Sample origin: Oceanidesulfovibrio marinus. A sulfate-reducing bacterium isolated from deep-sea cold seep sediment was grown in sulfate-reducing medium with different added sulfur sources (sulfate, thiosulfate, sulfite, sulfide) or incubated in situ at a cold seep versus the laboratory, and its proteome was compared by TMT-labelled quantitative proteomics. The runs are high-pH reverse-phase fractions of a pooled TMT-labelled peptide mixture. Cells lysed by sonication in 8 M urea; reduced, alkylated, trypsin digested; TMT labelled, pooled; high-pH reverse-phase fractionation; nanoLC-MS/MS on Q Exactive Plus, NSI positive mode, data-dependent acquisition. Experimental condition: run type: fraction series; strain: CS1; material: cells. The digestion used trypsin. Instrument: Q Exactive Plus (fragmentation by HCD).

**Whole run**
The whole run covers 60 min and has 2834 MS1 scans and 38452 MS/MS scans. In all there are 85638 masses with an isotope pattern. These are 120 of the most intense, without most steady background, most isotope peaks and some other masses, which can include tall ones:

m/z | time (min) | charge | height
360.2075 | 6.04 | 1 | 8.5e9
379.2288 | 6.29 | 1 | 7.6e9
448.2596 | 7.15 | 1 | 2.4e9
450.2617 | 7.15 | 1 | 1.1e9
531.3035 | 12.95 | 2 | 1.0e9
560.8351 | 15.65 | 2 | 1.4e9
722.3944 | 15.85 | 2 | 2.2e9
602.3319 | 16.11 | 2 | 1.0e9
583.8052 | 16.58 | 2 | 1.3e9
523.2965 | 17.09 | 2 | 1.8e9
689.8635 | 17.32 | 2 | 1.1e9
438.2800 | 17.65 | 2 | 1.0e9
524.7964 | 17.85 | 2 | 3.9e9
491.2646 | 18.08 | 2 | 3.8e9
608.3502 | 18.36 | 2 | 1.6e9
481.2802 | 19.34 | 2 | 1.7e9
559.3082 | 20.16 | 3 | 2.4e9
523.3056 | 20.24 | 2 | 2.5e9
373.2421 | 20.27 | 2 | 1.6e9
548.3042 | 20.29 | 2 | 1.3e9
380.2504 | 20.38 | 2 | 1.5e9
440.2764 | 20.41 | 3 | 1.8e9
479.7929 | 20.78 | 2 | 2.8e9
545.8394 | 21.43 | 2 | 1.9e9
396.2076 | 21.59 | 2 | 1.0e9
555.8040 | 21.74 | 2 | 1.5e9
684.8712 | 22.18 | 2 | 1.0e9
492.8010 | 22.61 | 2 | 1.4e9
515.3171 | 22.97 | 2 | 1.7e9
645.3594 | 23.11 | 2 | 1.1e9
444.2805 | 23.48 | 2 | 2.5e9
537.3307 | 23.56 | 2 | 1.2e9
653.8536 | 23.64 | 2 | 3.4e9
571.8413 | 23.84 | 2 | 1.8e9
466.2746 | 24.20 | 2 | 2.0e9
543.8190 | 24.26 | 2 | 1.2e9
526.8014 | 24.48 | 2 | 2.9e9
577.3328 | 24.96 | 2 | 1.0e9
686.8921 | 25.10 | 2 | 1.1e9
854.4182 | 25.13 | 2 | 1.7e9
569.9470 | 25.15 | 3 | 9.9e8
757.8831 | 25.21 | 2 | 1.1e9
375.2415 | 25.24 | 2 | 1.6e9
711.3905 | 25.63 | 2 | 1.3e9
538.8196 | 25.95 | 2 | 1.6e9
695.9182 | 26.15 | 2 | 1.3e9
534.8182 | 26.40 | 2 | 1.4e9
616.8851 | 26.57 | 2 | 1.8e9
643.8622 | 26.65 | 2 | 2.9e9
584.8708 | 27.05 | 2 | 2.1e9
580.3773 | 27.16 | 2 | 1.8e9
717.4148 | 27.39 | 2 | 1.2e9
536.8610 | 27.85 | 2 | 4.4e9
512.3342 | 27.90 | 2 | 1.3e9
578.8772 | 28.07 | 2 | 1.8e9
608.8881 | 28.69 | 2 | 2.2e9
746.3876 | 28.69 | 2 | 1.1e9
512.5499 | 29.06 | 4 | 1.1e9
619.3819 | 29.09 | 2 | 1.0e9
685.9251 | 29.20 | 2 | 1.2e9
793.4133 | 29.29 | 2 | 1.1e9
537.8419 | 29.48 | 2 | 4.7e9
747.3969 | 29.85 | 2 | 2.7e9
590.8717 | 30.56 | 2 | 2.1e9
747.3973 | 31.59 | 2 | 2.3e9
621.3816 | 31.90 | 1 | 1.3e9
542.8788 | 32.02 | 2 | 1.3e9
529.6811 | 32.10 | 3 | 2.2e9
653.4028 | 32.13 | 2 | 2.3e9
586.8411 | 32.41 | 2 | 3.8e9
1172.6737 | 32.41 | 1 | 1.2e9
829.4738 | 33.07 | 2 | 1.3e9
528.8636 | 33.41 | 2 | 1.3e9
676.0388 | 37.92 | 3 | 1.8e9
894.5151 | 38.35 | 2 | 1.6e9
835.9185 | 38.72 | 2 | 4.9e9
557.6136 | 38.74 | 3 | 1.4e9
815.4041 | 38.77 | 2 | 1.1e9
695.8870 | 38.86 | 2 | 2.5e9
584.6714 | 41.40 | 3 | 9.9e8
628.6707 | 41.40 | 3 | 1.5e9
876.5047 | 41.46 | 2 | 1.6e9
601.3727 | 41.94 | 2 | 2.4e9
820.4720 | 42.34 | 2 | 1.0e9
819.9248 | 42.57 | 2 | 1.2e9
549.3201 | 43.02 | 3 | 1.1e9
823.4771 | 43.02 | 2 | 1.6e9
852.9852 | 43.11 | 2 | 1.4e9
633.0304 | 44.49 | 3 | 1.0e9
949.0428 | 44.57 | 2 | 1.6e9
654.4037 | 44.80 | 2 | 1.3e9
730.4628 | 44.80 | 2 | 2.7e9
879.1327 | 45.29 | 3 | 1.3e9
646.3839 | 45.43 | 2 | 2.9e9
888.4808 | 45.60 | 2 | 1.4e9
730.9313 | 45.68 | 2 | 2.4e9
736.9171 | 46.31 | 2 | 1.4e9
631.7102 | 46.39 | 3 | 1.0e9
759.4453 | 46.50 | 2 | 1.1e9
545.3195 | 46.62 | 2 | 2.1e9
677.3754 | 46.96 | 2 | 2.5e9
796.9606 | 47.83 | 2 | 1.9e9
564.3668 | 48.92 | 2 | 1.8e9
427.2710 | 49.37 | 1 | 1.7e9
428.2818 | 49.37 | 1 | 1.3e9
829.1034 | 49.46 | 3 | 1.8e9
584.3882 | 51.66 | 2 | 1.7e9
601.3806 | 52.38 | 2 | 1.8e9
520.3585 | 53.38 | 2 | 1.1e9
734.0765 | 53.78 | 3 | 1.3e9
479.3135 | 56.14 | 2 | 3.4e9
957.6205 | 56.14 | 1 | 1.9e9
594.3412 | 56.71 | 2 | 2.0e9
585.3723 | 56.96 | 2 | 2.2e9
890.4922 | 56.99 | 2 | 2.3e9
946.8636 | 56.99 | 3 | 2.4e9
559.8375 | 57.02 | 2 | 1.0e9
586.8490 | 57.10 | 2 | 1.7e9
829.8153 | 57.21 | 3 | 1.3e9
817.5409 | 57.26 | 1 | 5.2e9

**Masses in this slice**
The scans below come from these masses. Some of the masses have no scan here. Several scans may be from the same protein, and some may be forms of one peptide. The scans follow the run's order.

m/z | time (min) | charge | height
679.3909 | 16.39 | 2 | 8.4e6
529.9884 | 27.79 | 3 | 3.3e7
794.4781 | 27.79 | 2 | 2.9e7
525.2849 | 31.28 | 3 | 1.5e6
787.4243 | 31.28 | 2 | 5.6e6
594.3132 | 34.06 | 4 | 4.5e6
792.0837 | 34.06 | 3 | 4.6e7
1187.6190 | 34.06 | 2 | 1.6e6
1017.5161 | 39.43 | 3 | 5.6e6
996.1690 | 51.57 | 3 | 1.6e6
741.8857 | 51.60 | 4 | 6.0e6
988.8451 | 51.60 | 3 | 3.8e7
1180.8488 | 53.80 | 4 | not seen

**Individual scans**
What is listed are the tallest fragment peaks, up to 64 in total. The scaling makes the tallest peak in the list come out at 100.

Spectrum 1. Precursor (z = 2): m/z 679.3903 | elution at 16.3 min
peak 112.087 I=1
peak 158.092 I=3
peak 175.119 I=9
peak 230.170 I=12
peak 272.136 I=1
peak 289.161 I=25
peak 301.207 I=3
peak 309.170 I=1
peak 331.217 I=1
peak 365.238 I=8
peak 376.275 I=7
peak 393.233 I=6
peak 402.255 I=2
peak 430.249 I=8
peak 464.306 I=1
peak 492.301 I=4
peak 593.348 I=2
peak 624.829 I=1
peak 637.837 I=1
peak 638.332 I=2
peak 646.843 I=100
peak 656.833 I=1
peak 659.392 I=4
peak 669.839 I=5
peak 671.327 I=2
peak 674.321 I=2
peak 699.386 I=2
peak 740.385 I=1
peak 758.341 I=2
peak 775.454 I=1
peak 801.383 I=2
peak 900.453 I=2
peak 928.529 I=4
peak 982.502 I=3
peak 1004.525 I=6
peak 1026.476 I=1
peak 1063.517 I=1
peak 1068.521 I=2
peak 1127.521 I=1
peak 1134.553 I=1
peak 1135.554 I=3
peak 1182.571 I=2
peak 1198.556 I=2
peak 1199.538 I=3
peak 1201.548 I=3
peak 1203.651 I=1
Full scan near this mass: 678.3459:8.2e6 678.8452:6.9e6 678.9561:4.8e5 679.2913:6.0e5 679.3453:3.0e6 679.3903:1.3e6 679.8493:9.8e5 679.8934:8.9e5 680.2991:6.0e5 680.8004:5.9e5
Best match: (tmt)-AEPATPADK(tmt)
Chance of being right: 90%
Could also be: none
Source protein: MerR family transcriptional regulator (E8L03_00330, A0ABX6NA40)
Peaks accounted for: whole tag = 230.170; b1+ = 301.207; y1+ = 376.275; a2+ = 402.255; b2+ = 430.249; y4+ = 659.392; b5+ = 699.386; y7+ = 928.529; b8+ = 982.502
Likely interfering peptide: (tmt)-YVTM(ox)VNDGGR/2 at m/z 678.84, with y1+ = 175.119; y3+ = 289.161; b2+ = 492.301; b3+ = 593.348; b4+ = 740.385; b7+ = 1068.521; b9+ = 1182.571

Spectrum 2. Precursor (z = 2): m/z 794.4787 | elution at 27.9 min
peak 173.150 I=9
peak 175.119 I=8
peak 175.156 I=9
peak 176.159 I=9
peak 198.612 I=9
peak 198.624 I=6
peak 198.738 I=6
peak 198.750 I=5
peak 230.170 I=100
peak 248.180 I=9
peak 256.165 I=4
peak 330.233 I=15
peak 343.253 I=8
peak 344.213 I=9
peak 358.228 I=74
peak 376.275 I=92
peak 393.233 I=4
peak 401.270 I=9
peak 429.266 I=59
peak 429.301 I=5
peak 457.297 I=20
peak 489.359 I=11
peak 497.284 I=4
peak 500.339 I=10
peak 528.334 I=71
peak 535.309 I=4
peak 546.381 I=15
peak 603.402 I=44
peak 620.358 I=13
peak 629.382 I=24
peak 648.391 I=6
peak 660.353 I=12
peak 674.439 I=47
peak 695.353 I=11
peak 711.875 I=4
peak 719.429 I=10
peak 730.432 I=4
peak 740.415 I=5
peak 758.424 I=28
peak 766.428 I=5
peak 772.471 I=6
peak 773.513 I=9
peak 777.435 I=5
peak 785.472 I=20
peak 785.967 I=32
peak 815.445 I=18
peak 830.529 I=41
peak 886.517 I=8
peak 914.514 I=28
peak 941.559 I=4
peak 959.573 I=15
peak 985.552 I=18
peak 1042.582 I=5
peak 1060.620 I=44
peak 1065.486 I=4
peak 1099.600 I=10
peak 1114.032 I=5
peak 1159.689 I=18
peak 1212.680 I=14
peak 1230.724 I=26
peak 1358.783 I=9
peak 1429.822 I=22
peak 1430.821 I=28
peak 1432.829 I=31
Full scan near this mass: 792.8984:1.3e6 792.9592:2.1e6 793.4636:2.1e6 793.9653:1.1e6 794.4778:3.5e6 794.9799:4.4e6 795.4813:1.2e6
Best match: (tmt)-QAVTEGVAGGIK(tmt)
Chance of being right: 99%
Could also be: none
Source protein: MerR family transcriptional regulator (E8L03_00330, A0ABX6NA40)
Peaks accounted for: whole tag = 230.170; a1+ = 330.233; b1+ = 358.228; y1+ = 376.275; a2+ = 401.270; b2+ = 429.266; y2+ = 489.359; a3+ = 500.339; b3+ = 528.334; y3+ = 546.381; y4+ = 603.402; b4+ = 629.382; y5+ = 674.439; a5+ = 730.432; b5-H2O+ = 740.415; b5+ = 758.424; y6+ = 773.513; p-H2O++ = 785.472; p-NH3++ = 785.967; b6+ = 815.445; y7+ = 830.529; a7+ = 886.517; b7+ = 914.514; y8-H2O+ = 941.559; y8+ = 959.573; b8+ = 985.552; b9+ = 1042.582; y9+ = 1060.620; b10+ = 1099.600; y10+ = 1159.689; b11+ = 1212.680; y11+ = 1230.724

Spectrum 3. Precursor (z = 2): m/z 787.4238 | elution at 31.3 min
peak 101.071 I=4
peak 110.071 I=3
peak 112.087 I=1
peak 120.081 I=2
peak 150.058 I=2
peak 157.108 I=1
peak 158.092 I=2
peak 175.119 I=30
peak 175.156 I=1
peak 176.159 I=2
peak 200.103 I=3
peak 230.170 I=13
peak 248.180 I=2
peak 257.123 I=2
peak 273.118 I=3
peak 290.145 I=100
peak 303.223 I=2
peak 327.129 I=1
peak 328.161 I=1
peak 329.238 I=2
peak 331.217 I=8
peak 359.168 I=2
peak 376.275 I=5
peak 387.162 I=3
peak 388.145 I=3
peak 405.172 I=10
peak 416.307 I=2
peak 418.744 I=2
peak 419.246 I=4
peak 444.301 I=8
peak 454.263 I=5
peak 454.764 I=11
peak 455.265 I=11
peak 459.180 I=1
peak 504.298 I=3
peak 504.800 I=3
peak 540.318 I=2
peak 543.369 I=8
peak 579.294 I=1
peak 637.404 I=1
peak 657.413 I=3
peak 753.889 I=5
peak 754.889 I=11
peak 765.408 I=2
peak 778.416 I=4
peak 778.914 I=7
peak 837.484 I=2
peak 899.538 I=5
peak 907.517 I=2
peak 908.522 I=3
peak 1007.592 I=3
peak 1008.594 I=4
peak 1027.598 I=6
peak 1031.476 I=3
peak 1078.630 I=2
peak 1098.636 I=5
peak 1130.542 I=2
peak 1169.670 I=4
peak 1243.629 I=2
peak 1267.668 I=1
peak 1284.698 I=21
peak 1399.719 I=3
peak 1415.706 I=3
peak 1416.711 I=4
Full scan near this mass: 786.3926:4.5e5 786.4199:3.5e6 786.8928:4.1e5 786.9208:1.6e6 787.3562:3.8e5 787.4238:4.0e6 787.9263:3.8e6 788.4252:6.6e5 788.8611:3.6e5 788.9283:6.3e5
Best match: (tmt)-TLVNELQAAN(deam)DR
Chance of being right: 99%
Could also be: none
Source protein: MerR family transcriptional regulator (E8L03_00330, A0ABX6NA40)
Peaks accounted for: Imm-Q = 101.071; Imm-R-NH3 = 112.087; y1-H2O+ = 157.108; y1-NH3+ = 158.092; y1+ = 175.119; internal QA = 200.103; whole tag = 230.170; y2-NH3+ = 273.118; y2+ = 290.145; a1+ = 303.223; b1+ = 331.217; y3-H2O+ = 387.162; y3-NH3+ = 388.145; y3+ = 405.172; a2+ = 416.307; b2+ = 444.301; y4-NH3+ = 459.180; b3+ = 543.369; b4+ = 657.413; p-H2O++ = 778.416; p-NH3++ = 778.914; b6+ = 899.538; b7+ = 1027.598; y9+ = 1031.476; b8+ = 1098.636; y10+ = 1130.542; b9+ = 1169.670; y11+ = 1243.629; b10-NH3+ = 1267.668; b10+ = 1284.698; b11+ = 1399.719

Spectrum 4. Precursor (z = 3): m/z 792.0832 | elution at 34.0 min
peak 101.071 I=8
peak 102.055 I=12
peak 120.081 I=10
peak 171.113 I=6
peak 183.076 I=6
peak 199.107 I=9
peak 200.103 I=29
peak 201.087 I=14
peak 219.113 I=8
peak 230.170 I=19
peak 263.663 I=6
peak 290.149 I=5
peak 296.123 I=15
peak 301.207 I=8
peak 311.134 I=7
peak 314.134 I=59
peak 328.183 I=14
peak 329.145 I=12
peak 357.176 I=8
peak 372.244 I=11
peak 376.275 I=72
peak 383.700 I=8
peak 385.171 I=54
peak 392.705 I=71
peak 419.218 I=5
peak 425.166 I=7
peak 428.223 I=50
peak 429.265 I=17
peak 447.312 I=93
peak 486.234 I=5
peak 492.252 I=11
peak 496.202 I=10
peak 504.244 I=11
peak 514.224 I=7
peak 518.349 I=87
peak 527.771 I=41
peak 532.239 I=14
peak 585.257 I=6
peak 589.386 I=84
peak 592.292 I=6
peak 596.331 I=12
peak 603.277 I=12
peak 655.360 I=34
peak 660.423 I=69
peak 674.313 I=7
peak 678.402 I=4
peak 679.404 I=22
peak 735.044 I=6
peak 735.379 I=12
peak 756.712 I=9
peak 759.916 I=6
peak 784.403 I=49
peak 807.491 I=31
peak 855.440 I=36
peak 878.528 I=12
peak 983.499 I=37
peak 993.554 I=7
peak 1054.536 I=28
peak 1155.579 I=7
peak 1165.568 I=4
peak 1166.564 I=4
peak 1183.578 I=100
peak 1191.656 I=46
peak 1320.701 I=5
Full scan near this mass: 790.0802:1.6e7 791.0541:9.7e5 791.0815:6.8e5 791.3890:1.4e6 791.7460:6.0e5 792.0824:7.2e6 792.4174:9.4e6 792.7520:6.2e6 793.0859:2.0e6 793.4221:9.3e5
Best match: (tmt)-AAGPEEAQAEPTDAFAAAAK(tmt)
Chance of being right: 99%
Could also be: none
Source protein: MerR family transcriptional regulator (E8L03_00330, A0ABX6NA40)
Peaks accounted for: Imm-Q = 101.071; Imm-E = 102.055; Imm-F = 120.081; internal PT-CO = 171.113; internal EA-H2O = 183.076; internal PT = 199.107; internal AQ = 200.103; internal EA = 201.087; internal AF = 219.113; whole tag = 230.170; internal AFA = 290.149; internal PTD-H2O = 296.123; b1+ = 301.207; internal EAQ-H2O = 311.134; internal PTD = 314.134; internal EAQ = 329.145; b2+ = 372.244; y1+ = 376.275; internal PTDA = 385.171; b3+ = 429.265; y2+ = 447.312; y3+ = 518.349; internal PTDAF = 532.239; y4+ = 589.386; y10++ = 596.331; internal PTDAFA = 603.277; b5+ = 655.360; y5+ = 660.423; b6+ = 784.403; y6+ = 807.491; b7+ = 855.440; y7+ = 878.528; b8+ = 983.499; y8+ = 993.554; b9+ = 1054.536; a10+ = 1155.579; b10-H2O+ = 1165.568; b10-H2O+ M+1 = 1166.564; b10+ = 1183.578; y10+ = 1191.656; y11+ = 1320.701

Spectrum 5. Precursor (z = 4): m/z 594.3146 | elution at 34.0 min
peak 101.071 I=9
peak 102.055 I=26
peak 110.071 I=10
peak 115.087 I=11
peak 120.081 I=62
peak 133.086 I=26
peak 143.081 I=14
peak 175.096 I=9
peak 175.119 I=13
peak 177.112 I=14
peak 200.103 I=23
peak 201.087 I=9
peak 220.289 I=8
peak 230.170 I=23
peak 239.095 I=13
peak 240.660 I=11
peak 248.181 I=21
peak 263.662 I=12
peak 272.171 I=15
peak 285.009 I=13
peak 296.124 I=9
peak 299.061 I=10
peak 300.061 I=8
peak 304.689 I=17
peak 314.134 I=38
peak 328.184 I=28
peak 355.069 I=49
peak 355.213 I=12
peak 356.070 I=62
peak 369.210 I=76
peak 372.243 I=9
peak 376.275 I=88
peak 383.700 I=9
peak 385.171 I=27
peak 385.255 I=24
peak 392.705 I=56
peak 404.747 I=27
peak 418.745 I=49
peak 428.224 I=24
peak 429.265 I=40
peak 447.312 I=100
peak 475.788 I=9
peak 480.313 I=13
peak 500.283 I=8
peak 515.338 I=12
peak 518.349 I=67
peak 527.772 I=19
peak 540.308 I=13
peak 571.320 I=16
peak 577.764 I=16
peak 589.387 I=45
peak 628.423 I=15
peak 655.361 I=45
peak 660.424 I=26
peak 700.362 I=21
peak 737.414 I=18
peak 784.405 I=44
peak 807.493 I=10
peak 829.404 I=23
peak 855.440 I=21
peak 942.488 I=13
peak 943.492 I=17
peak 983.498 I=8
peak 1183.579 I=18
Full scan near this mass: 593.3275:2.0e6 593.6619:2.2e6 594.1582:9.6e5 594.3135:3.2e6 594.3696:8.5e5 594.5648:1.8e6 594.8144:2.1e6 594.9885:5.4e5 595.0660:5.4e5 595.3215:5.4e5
The same neutral mass as scan 4, in a different charge state and at about the same time. Shared peaks include that scan's b8+, b10+, y1+, y2+, y3+, y4+, y5+ and y6+.
Best match: (tmt)-AAGPEEAQAEPTDAFAAAAK(tmt)
Chance of being right: 99%
Could also be: none
Source protein: MerR family transcriptional regulator (E8L03_00330, A0ABX6NA40)
Peaks accounted for: Imm-Q = 101.071; Imm-E = 102.055; Imm-F = 120.081; whole tag = 230.170; internal PTD-H2O = 296.124; internal PTD = 314.134; b2+ = 372.243; y1+ = 376.275; internal PTDA = 385.171; b3+ = 429.265; y2+ = 447.312; y3+ = 518.349; y4+ = 589.387; b5+ = 655.361; y5+ = 660.424; b6+ = 784.405; y6+ = 807.493; b7+ = 855.440; b8+ = 983.498; b10+ = 1183.579

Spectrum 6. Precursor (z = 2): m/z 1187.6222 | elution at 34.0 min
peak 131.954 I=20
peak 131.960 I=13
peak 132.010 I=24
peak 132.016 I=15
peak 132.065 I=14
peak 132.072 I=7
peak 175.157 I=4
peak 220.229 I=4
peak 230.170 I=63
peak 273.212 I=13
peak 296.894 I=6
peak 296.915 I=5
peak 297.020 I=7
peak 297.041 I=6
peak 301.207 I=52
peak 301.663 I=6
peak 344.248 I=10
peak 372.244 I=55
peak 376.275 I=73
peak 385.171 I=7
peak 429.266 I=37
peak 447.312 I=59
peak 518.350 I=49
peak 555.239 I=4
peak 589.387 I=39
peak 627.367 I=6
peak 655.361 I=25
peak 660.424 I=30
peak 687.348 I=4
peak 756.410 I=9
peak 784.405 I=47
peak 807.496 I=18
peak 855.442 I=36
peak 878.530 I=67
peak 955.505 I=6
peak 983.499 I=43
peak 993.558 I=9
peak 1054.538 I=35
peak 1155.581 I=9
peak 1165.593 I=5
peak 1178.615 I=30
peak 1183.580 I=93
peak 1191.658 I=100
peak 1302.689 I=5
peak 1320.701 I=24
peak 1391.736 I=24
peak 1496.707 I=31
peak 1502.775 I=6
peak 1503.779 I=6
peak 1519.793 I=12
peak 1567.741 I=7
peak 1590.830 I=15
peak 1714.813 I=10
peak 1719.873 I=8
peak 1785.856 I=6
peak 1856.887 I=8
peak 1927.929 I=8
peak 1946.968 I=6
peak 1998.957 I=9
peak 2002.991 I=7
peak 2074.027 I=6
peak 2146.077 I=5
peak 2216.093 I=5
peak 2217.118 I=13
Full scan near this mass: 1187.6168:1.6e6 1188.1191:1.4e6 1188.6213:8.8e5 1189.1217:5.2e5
Same neutral mass as scan 5, at another charge and at about the same time. Recurring here: that scan's b8+, b10+, y1+, y2+, y3+, y4+, y5+ and y6+.
Best match: (tmt)-AAGPEEAQAEPTDAFAAAAK(tmt)
Chance of being right: 99%
Could also be: none
Source protein: MerR family transcriptional regulator (E8L03_00330, A0ABX6NA40)
Peaks accounted for: whole tag = 230.170; a1+ = 273.212; b1+ = 301.207; a2+ = 344.248; b2+ = 372.244; y1+ = 376.275; internal PTDA = 385.171; b3+ = 429.266; y2+ = 447.312; y3+ = 518.350; internal PEEAQ = 555.239; y4+ = 589.387; a5+ = 627.367; b5+ = 655.361; y5+ = 660.424; a6+ = 756.410; b6+ = 784.405; y6+ = 807.496; b7+ = 855.442; y7+ = 878.530; a8+ = 955.505; b8+ = 983.499; y8+ = 993.558; b9+ = 1054.538; a10+ = 1155.581; p-H2O++ = 1178.615; b10+ = 1183.580; y10+ = 1191.658; y11-H2O+ = 1302.689; y11+ = 1320.701; y12+ = 1391.736; b13+ = 1496.707; y13-NH3+ = 1502.775; y13-NH3+ M+1 = 1503.779; y13+ = 1519.793; b14+ = 1567.741; y14+ = 1590.830; b15+ = 1714.813; y15+ = 1719.873; b16+ = 1785.856; b17+ = 1856.887; b18+ = 1927.929; b19+ = 1998.957; y18+ = 2002.991; y19+ = 2074.027

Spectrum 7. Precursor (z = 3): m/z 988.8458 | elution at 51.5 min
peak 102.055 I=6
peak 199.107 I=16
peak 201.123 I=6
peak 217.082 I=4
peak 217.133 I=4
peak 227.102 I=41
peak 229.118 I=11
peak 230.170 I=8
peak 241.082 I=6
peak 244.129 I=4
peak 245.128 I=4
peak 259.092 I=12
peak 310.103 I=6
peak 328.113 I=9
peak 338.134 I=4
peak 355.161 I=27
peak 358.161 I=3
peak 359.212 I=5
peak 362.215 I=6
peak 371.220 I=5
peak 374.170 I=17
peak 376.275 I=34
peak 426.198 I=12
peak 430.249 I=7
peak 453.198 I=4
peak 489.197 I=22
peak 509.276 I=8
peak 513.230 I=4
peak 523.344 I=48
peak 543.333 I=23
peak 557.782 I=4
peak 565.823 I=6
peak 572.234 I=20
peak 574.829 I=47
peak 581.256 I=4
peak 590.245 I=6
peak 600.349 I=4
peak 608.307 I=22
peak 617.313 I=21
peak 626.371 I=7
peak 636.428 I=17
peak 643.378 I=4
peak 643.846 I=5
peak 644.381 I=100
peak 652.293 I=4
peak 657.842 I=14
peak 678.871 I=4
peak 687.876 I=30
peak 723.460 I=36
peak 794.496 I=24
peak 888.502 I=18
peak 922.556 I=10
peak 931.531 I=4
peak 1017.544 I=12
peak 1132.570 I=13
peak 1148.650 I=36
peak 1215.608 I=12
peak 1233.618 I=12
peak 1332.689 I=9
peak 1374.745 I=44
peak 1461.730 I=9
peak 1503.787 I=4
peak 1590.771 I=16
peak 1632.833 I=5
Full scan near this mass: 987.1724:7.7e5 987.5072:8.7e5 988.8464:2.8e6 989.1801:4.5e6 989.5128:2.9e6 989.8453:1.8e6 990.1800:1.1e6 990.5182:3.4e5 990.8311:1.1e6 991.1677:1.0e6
Best match: (tmt)-EALTPFEDTVEEPEPEQASLFK(tmt)
Chance of being right: 99%
Could also be: none
Source protein: MerR family transcriptional regulator (E8L03_00330, A0ABX6NA40)
Peaks accounted for: Imm-E = 102.055; internal TP = 199.107; internal TV = 201.123; internal DT = 217.082; internal PF-CO = 217.133; internal EP = 227.102; internal VE = 229.118; whole tag = 230.170; internal EE-H2O = 241.082; internal PF = 245.128; internal EE = 259.092; internal PEQ = 355.161; internal VEE = 358.161; b1+ = 359.212; internal PFE = 374.170; y1+ = 376.275; internal PEQA = 426.198; b2+ = 430.249; internal EPEP = 453.198; internal PFED = 489.197; internal PEQAS = 513.230; y2+ = 523.344; b3+ = 543.333; y8-H2O++ = 565.823; y8++ = 574.829; internal PEPEQ = 581.256; internal PFEDT = 590.245; b4-H2O+ = 626.371; y3+ = 636.428; b4+ = 644.381; internal PEPEQA = 652.293; y10-H2O++ = 678.871; y10++ = 687.876; y4+ = 723.460; y5+ = 794.496; b6+ = 888.502; y6+ = 922.556; b7+ = 1017.544; b8+ = 1132.570; y8+ = 1148.650; b9-H2O+ = 1215.608; b9+ = 1233.618; b10+ = 1332.689; y10+ = 1374.745; b11+ = 1461.730; y11+ = 1503.787; b12+ = 1590.771; y12+ = 1632.833

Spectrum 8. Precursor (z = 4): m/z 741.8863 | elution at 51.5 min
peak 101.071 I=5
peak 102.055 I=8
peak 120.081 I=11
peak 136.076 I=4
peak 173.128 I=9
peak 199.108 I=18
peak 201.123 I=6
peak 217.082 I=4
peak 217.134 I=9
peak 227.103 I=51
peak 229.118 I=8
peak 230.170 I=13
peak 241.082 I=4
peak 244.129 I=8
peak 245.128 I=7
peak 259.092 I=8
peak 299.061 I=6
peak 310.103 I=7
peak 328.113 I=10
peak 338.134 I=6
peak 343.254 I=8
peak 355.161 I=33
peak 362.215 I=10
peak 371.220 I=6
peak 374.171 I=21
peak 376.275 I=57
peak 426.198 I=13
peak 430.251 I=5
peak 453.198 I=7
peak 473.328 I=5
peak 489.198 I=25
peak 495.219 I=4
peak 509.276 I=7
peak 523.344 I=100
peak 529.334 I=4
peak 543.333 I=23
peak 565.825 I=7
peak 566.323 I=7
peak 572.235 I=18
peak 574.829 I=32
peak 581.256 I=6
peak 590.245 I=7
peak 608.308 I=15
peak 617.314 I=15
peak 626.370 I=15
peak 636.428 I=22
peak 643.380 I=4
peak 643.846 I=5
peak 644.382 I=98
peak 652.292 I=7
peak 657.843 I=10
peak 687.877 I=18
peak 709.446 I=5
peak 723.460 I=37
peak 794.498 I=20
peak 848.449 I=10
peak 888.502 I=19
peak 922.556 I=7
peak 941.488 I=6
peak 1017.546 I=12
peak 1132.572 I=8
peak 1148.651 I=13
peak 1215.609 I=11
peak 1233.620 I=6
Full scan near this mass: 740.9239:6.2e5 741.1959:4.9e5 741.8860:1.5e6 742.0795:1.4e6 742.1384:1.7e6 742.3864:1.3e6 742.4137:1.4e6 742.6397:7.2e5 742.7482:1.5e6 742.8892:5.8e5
Same neutral mass as scan 7, in a different charge state and at about the same time. Shared peaks include that scan's y2+, y3+, y4+, y5+, y6+, y8+, y8++ and y10++.
Best match: (tmt)-EALTPFEDTVEEPEPEQASLFK(tmt)
Chance of being right: 99%
Could also be: none
Source protein: MerR family transcriptional regulator (E8L03_00330, A0ABX6NA40)
Peaks accounted for: Imm-Q = 101.071; Imm-E = 102.055; Imm-F = 120.081; internal TV-CO = 173.128; internal TP = 199.108; internal TV = 201.123; internal DT = 217.082; internal PF-CO = 217.134; internal EP = 227.103; internal VE = 229.118; whole tag = 230.170; internal EE-H2O = 241.082; internal PF = 245.128; internal EE = 259.092; internal PEQ = 355.161; internal PFE = 374.171; y1+ = 376.275; internal PEQA = 426.198; b2+ = 430.251; internal EPEP = 453.198; internal PFED = 489.198; y2+ = 523.344; b3+ = 543.333; y8-H2O++ = 565.825; y8-H2O++ M+1 = 566.323; y8++ = 574.829; internal PEPEQ = 581.256; internal PFEDT = 590.245; b4-H2O+ = 626.370; y3+ = 636.428; b4+ = 644.382; internal PEPEQA = 652.292; y10++ = 687.877; y4+ = 723.460; y5+ = 794.498; b6+ = 888.502; y6+ = 922.556; b7+ = 1017.546; b8+ = 1132.572; y8+ = 1148.651; b9-H2O+ = 1215.609; b9+ = 1233.620

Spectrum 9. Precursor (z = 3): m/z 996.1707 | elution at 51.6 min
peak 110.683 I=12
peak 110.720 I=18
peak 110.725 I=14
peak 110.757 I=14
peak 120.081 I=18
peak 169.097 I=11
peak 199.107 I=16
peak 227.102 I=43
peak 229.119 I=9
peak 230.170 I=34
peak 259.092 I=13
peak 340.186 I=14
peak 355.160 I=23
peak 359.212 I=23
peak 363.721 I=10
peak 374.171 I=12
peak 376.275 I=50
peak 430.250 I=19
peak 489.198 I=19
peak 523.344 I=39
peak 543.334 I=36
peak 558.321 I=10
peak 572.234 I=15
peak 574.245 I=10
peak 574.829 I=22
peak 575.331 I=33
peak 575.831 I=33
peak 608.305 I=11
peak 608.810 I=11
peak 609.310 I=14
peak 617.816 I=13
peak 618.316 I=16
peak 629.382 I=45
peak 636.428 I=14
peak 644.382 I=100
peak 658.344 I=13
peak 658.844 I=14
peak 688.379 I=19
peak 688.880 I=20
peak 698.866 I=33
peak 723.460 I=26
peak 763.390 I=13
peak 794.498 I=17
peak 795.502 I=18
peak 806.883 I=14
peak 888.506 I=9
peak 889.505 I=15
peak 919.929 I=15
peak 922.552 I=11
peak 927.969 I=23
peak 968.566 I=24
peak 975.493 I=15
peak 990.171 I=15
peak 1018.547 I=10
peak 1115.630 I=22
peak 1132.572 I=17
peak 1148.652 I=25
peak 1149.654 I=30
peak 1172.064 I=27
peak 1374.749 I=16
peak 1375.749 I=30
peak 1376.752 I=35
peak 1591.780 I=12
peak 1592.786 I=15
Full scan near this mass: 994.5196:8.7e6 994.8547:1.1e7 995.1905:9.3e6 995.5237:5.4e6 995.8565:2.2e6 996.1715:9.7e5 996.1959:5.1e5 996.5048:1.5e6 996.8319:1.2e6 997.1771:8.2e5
Compared with scan 8, the neutral mass is about 21.97 Da heavier. Shared peaks include scan 8's y1+, y2+, y3+, y4+, y5+, y6+, y8+ and y8++. Shifted by that mass, divided by the ion's charge: that scan's y10++ to 698.866.
Best match: (tmt)-EALTPFEDTVEEPEPEQASLFK(tmt) with a sodium ion in place of a proton (+21.982 Da) (unlocalised)
Chance of being right: 90%
Could also be: none
Source protein: MerR family transcriptional regulator (E8L03_00330, A0ABX6NA40)
Peaks accounted for: Imm-F = 120.081; whole tag = 230.170; internal PEQ = 355.160; b1+ = 359.212; internal PFE = 374.171; y1+ = 376.275; b2+ = 430.250; internal PFED = 489.198; y2+ = 523.344; b3+ = 543.334; y8++ = 574.829; y3+ = 636.428; b4+ = 644.382; y10++ = 698.866; y4+ = 723.460; y11++ = 763.390; y5+ = 794.498; b6+ = 888.506; y6+ = 922.552; y14++ = 927.969; p-H2O+++ = 990.171; b8+ = 1132.572; y8+ = 1148.652; y8+ M+1 = 1149.654; y18++ = 1172.064

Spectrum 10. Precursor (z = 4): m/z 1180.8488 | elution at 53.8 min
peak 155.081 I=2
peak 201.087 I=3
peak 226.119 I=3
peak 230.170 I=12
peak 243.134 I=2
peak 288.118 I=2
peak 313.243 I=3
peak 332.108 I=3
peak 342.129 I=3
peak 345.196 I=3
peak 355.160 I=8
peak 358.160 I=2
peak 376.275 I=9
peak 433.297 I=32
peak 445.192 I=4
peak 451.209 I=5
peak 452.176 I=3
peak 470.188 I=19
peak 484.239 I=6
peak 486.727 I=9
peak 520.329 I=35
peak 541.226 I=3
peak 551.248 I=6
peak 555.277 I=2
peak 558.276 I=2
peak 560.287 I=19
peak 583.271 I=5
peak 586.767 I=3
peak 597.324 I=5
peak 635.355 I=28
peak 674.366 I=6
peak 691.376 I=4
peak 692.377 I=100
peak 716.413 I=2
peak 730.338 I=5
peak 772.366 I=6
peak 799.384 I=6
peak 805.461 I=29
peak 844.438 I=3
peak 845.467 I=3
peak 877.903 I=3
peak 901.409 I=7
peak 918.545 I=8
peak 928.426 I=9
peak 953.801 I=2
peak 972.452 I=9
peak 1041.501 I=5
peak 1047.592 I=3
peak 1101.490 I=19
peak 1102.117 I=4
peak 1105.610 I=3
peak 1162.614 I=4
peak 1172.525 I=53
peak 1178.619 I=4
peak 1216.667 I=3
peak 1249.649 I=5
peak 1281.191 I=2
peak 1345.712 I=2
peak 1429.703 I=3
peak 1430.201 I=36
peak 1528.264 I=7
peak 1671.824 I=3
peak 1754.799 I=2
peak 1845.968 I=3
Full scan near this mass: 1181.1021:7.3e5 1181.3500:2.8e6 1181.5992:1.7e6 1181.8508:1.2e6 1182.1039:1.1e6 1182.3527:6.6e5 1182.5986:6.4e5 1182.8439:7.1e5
Best match: (tmt)-GSGAPDEAEAPEAEDIFLEETQK(tmt)PVSAELSDELLGDSGK(tmt) picked at isotope +2
Chance of being right: 85%
Could also be: (tmt)-GSGAPDEEAAPEAEDIFLEETQK(tmt)PVSAELSDELLGDSGK(tmt) picked at isotope +2 (5%)
The order of two neighbouring residues is in doubt.
Source protein: a variant or close relative of MerR family transcriptional regulator (E8L03_00330, A0ABX6NA40)
Peaks accounted for, assuming the first: internal EA = 201.087; internal GAP = 226.119; whole tag = 230.170; internal LE = 243.134; internal SAE = 288.118; internal SDE = 332.108; internal PDE = 342.129; internal EDI = 358.160; y1+ = 376.275; y2+ = 433.297; internal ELSD = 445.192; internal PVSAE = 484.239; y3+ = 520.329; internal PVSAEL = 597.324; y4+ = 635.355; y5-H2O+ = 674.366; y5+ = 692.377; internal ETQK(tmt) = 716.413; y6+ = 805.461; y7+ = 918.545; y8+ = 1047.592; y17++ = 1102.117; y9+ = 1162.614; y19++ = 1216.667; y10+ = 1249.649; y20++ = 1281.191; y21++ = 1345.712; y16+ = 1845.968

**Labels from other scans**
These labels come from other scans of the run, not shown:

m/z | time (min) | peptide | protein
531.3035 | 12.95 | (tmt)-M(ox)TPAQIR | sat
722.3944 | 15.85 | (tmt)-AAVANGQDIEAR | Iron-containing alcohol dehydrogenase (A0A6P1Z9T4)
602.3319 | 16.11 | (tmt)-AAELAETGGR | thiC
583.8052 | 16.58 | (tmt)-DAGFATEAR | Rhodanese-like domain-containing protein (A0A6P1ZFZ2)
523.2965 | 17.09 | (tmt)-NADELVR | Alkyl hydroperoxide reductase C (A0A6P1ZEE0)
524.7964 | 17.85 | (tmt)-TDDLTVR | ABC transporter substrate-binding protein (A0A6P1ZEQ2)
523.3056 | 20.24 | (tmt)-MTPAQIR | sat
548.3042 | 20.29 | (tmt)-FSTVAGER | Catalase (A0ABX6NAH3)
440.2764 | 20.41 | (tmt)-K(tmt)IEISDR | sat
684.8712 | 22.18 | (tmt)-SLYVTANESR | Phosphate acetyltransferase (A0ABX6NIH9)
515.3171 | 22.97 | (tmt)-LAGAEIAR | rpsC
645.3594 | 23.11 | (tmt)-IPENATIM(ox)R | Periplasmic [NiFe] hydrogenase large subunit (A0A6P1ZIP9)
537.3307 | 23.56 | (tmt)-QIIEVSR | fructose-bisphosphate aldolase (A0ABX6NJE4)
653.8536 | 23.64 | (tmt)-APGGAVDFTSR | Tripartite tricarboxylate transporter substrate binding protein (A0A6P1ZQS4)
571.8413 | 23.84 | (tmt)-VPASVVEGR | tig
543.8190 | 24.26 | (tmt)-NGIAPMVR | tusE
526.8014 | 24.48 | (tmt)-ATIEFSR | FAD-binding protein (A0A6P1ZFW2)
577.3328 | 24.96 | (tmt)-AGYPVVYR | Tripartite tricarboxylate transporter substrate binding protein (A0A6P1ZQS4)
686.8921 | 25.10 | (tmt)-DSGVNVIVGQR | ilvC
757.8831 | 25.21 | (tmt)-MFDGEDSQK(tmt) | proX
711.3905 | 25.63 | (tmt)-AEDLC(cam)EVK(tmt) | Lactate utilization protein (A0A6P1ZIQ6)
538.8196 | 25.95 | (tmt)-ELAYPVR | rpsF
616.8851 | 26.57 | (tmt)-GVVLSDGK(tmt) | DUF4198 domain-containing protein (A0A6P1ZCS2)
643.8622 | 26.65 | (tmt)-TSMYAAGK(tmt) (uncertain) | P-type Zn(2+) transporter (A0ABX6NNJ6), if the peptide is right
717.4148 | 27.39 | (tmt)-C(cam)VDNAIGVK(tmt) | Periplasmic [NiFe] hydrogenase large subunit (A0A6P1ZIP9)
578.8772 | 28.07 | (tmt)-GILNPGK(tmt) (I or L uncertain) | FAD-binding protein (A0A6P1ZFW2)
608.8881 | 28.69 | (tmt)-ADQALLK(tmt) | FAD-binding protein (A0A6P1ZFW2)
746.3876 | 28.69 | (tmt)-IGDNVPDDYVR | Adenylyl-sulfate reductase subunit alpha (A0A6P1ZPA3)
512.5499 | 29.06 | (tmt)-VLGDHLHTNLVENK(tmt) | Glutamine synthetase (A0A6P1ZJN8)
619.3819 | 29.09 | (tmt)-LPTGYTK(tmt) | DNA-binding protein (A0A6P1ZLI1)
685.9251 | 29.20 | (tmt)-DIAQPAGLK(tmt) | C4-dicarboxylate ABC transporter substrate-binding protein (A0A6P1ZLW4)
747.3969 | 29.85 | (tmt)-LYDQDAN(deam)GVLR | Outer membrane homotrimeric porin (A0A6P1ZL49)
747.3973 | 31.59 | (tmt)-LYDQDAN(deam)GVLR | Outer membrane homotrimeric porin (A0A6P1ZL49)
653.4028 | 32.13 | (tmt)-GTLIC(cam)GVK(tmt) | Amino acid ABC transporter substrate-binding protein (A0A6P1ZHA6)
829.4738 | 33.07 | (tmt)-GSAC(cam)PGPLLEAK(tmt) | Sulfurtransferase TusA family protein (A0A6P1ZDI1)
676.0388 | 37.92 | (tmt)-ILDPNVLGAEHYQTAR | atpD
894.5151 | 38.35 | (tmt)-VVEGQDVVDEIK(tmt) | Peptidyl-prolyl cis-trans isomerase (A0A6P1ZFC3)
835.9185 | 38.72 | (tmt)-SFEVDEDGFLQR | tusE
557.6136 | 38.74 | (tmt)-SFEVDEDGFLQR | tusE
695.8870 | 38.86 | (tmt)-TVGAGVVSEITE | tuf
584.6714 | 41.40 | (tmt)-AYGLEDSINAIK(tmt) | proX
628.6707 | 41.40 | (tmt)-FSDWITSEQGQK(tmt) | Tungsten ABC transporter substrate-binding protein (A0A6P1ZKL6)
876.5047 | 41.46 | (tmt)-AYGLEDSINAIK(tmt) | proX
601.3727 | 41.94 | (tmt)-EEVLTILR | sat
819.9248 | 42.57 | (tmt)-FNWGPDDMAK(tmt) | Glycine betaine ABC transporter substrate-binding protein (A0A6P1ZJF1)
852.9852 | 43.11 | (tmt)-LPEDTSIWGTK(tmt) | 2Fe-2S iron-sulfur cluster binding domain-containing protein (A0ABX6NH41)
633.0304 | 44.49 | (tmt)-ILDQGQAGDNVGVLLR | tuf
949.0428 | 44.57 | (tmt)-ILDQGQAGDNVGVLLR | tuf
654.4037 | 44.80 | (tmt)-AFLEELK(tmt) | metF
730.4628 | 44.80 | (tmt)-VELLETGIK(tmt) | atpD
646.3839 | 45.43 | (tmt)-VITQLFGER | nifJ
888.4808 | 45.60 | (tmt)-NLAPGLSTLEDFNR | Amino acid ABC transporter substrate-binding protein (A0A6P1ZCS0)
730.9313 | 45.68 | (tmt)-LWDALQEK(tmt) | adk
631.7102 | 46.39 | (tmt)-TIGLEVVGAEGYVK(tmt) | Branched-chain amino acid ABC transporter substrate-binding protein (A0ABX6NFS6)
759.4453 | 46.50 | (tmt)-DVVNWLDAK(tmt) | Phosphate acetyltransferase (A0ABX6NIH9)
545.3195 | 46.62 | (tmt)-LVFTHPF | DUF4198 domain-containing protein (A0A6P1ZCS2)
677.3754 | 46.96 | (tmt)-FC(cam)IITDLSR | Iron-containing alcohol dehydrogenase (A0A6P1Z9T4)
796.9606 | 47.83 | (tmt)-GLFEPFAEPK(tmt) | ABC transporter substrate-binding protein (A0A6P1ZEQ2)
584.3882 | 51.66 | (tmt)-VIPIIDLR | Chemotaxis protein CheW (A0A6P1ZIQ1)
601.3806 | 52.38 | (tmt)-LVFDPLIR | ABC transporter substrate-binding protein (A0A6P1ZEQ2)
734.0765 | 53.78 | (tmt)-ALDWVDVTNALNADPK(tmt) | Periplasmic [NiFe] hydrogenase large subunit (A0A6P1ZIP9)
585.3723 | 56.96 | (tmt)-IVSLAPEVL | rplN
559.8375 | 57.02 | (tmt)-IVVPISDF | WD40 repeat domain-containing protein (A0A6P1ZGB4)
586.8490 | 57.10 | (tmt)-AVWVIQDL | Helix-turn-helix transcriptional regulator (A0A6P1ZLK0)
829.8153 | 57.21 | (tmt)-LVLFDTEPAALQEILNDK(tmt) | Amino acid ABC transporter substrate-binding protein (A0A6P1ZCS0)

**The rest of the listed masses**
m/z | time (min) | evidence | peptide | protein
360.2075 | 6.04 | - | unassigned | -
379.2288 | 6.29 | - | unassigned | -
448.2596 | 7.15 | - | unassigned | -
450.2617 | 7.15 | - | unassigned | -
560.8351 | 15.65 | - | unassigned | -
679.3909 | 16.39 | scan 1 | (tmt)-AEPATPADK(tmt) | MerR family transcriptional regulator (A0ABX6NA40)
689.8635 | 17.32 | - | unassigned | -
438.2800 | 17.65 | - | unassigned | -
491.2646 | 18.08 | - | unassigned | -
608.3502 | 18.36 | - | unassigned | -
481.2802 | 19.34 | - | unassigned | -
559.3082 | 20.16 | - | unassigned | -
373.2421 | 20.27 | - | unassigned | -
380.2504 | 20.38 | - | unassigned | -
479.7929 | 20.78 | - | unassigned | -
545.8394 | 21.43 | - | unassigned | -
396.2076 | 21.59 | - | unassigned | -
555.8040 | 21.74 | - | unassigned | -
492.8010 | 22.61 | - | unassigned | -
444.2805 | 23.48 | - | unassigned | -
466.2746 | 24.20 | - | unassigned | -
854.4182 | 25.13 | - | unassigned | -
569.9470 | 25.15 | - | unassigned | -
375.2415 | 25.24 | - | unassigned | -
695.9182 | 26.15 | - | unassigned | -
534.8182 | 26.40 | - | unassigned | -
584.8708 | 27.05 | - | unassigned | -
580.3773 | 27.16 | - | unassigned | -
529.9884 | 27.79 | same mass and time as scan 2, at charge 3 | (tmt)-QAVTEGVAGGIK(tmt) | MerR family transcriptional regulator (A0ABX6NA40)
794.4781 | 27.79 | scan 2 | (tmt)-QAVTEGVAGGIK(tmt) | MerR family transcriptional regulator (A0ABX6NA40)
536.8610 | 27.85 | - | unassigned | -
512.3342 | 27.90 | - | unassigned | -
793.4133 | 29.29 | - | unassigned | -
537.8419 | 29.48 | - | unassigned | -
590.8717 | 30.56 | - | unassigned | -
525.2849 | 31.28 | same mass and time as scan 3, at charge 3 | (tmt)-TLVNELQAAN(deam)DR | MerR family transcriptional regulator (A0ABX6NA40)
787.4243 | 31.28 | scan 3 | (tmt)-TLVNELQAAN(deam)DR | MerR family transcriptional regulator (A0ABX6NA40)
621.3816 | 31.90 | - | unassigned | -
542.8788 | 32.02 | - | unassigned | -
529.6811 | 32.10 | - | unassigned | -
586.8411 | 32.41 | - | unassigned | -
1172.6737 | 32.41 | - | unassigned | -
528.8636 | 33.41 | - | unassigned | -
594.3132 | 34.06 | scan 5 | (tmt)-AAGPEEAQAEPTDAFAAAAK(tmt) | MerR family transcriptional regulator (A0ABX6NA40)
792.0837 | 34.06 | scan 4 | (tmt)-AAGPEEAQAEPTDAFAAAAK(tmt) | MerR family transcriptional regulator (A0ABX6NA40)
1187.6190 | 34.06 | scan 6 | (tmt)-AAGPEEAQAEPTDAFAAAAK(tmt) | MerR family transcriptional regulator (A0ABX6NA40)
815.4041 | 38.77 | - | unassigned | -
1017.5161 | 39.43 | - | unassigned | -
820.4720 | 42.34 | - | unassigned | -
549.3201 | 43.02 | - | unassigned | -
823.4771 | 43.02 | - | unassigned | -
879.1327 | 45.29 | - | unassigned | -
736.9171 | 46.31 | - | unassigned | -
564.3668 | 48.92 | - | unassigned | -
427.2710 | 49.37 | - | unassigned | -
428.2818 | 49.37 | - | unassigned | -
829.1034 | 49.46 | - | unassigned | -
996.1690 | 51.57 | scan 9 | (tmt)-EALTPFEDTVEEPEPEQASLFK(tmt) + a sodium ion in place of a proton (+21.982 Da) (site open) | MerR family transcriptional regulator (A0ABX6NA40)
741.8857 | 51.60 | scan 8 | (tmt)-EALTPFEDTVEEPEPEQASLFK(tmt) | MerR family transcriptional regulator (A0ABX6NA40)
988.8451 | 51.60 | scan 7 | (tmt)-EALTPFEDTVEEPEPEQASLFK(tmt) | MerR family transcriptional regulator (A0ABX6NA40)
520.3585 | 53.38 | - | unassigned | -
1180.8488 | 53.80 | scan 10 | (tmt)-GSGAPDEAEAPEAEDIFLEETQK(tmt)PVSAELSDELLGDSGK(tmt) picked at isotope +2 | a variant or close relative of MerR family transcriptional regulator (A0ABX6NA40)
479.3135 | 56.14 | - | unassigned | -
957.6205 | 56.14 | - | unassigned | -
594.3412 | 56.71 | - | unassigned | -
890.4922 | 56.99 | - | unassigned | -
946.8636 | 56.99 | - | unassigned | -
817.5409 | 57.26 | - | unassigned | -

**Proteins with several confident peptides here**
- Scans 1, 2, 3, 4, 5, 6, 7, 8, 9 and 10: 6 peptides of MerR family transcriptional regulator (E8L03_00330, A0ABX6NA40) or of its close relatives.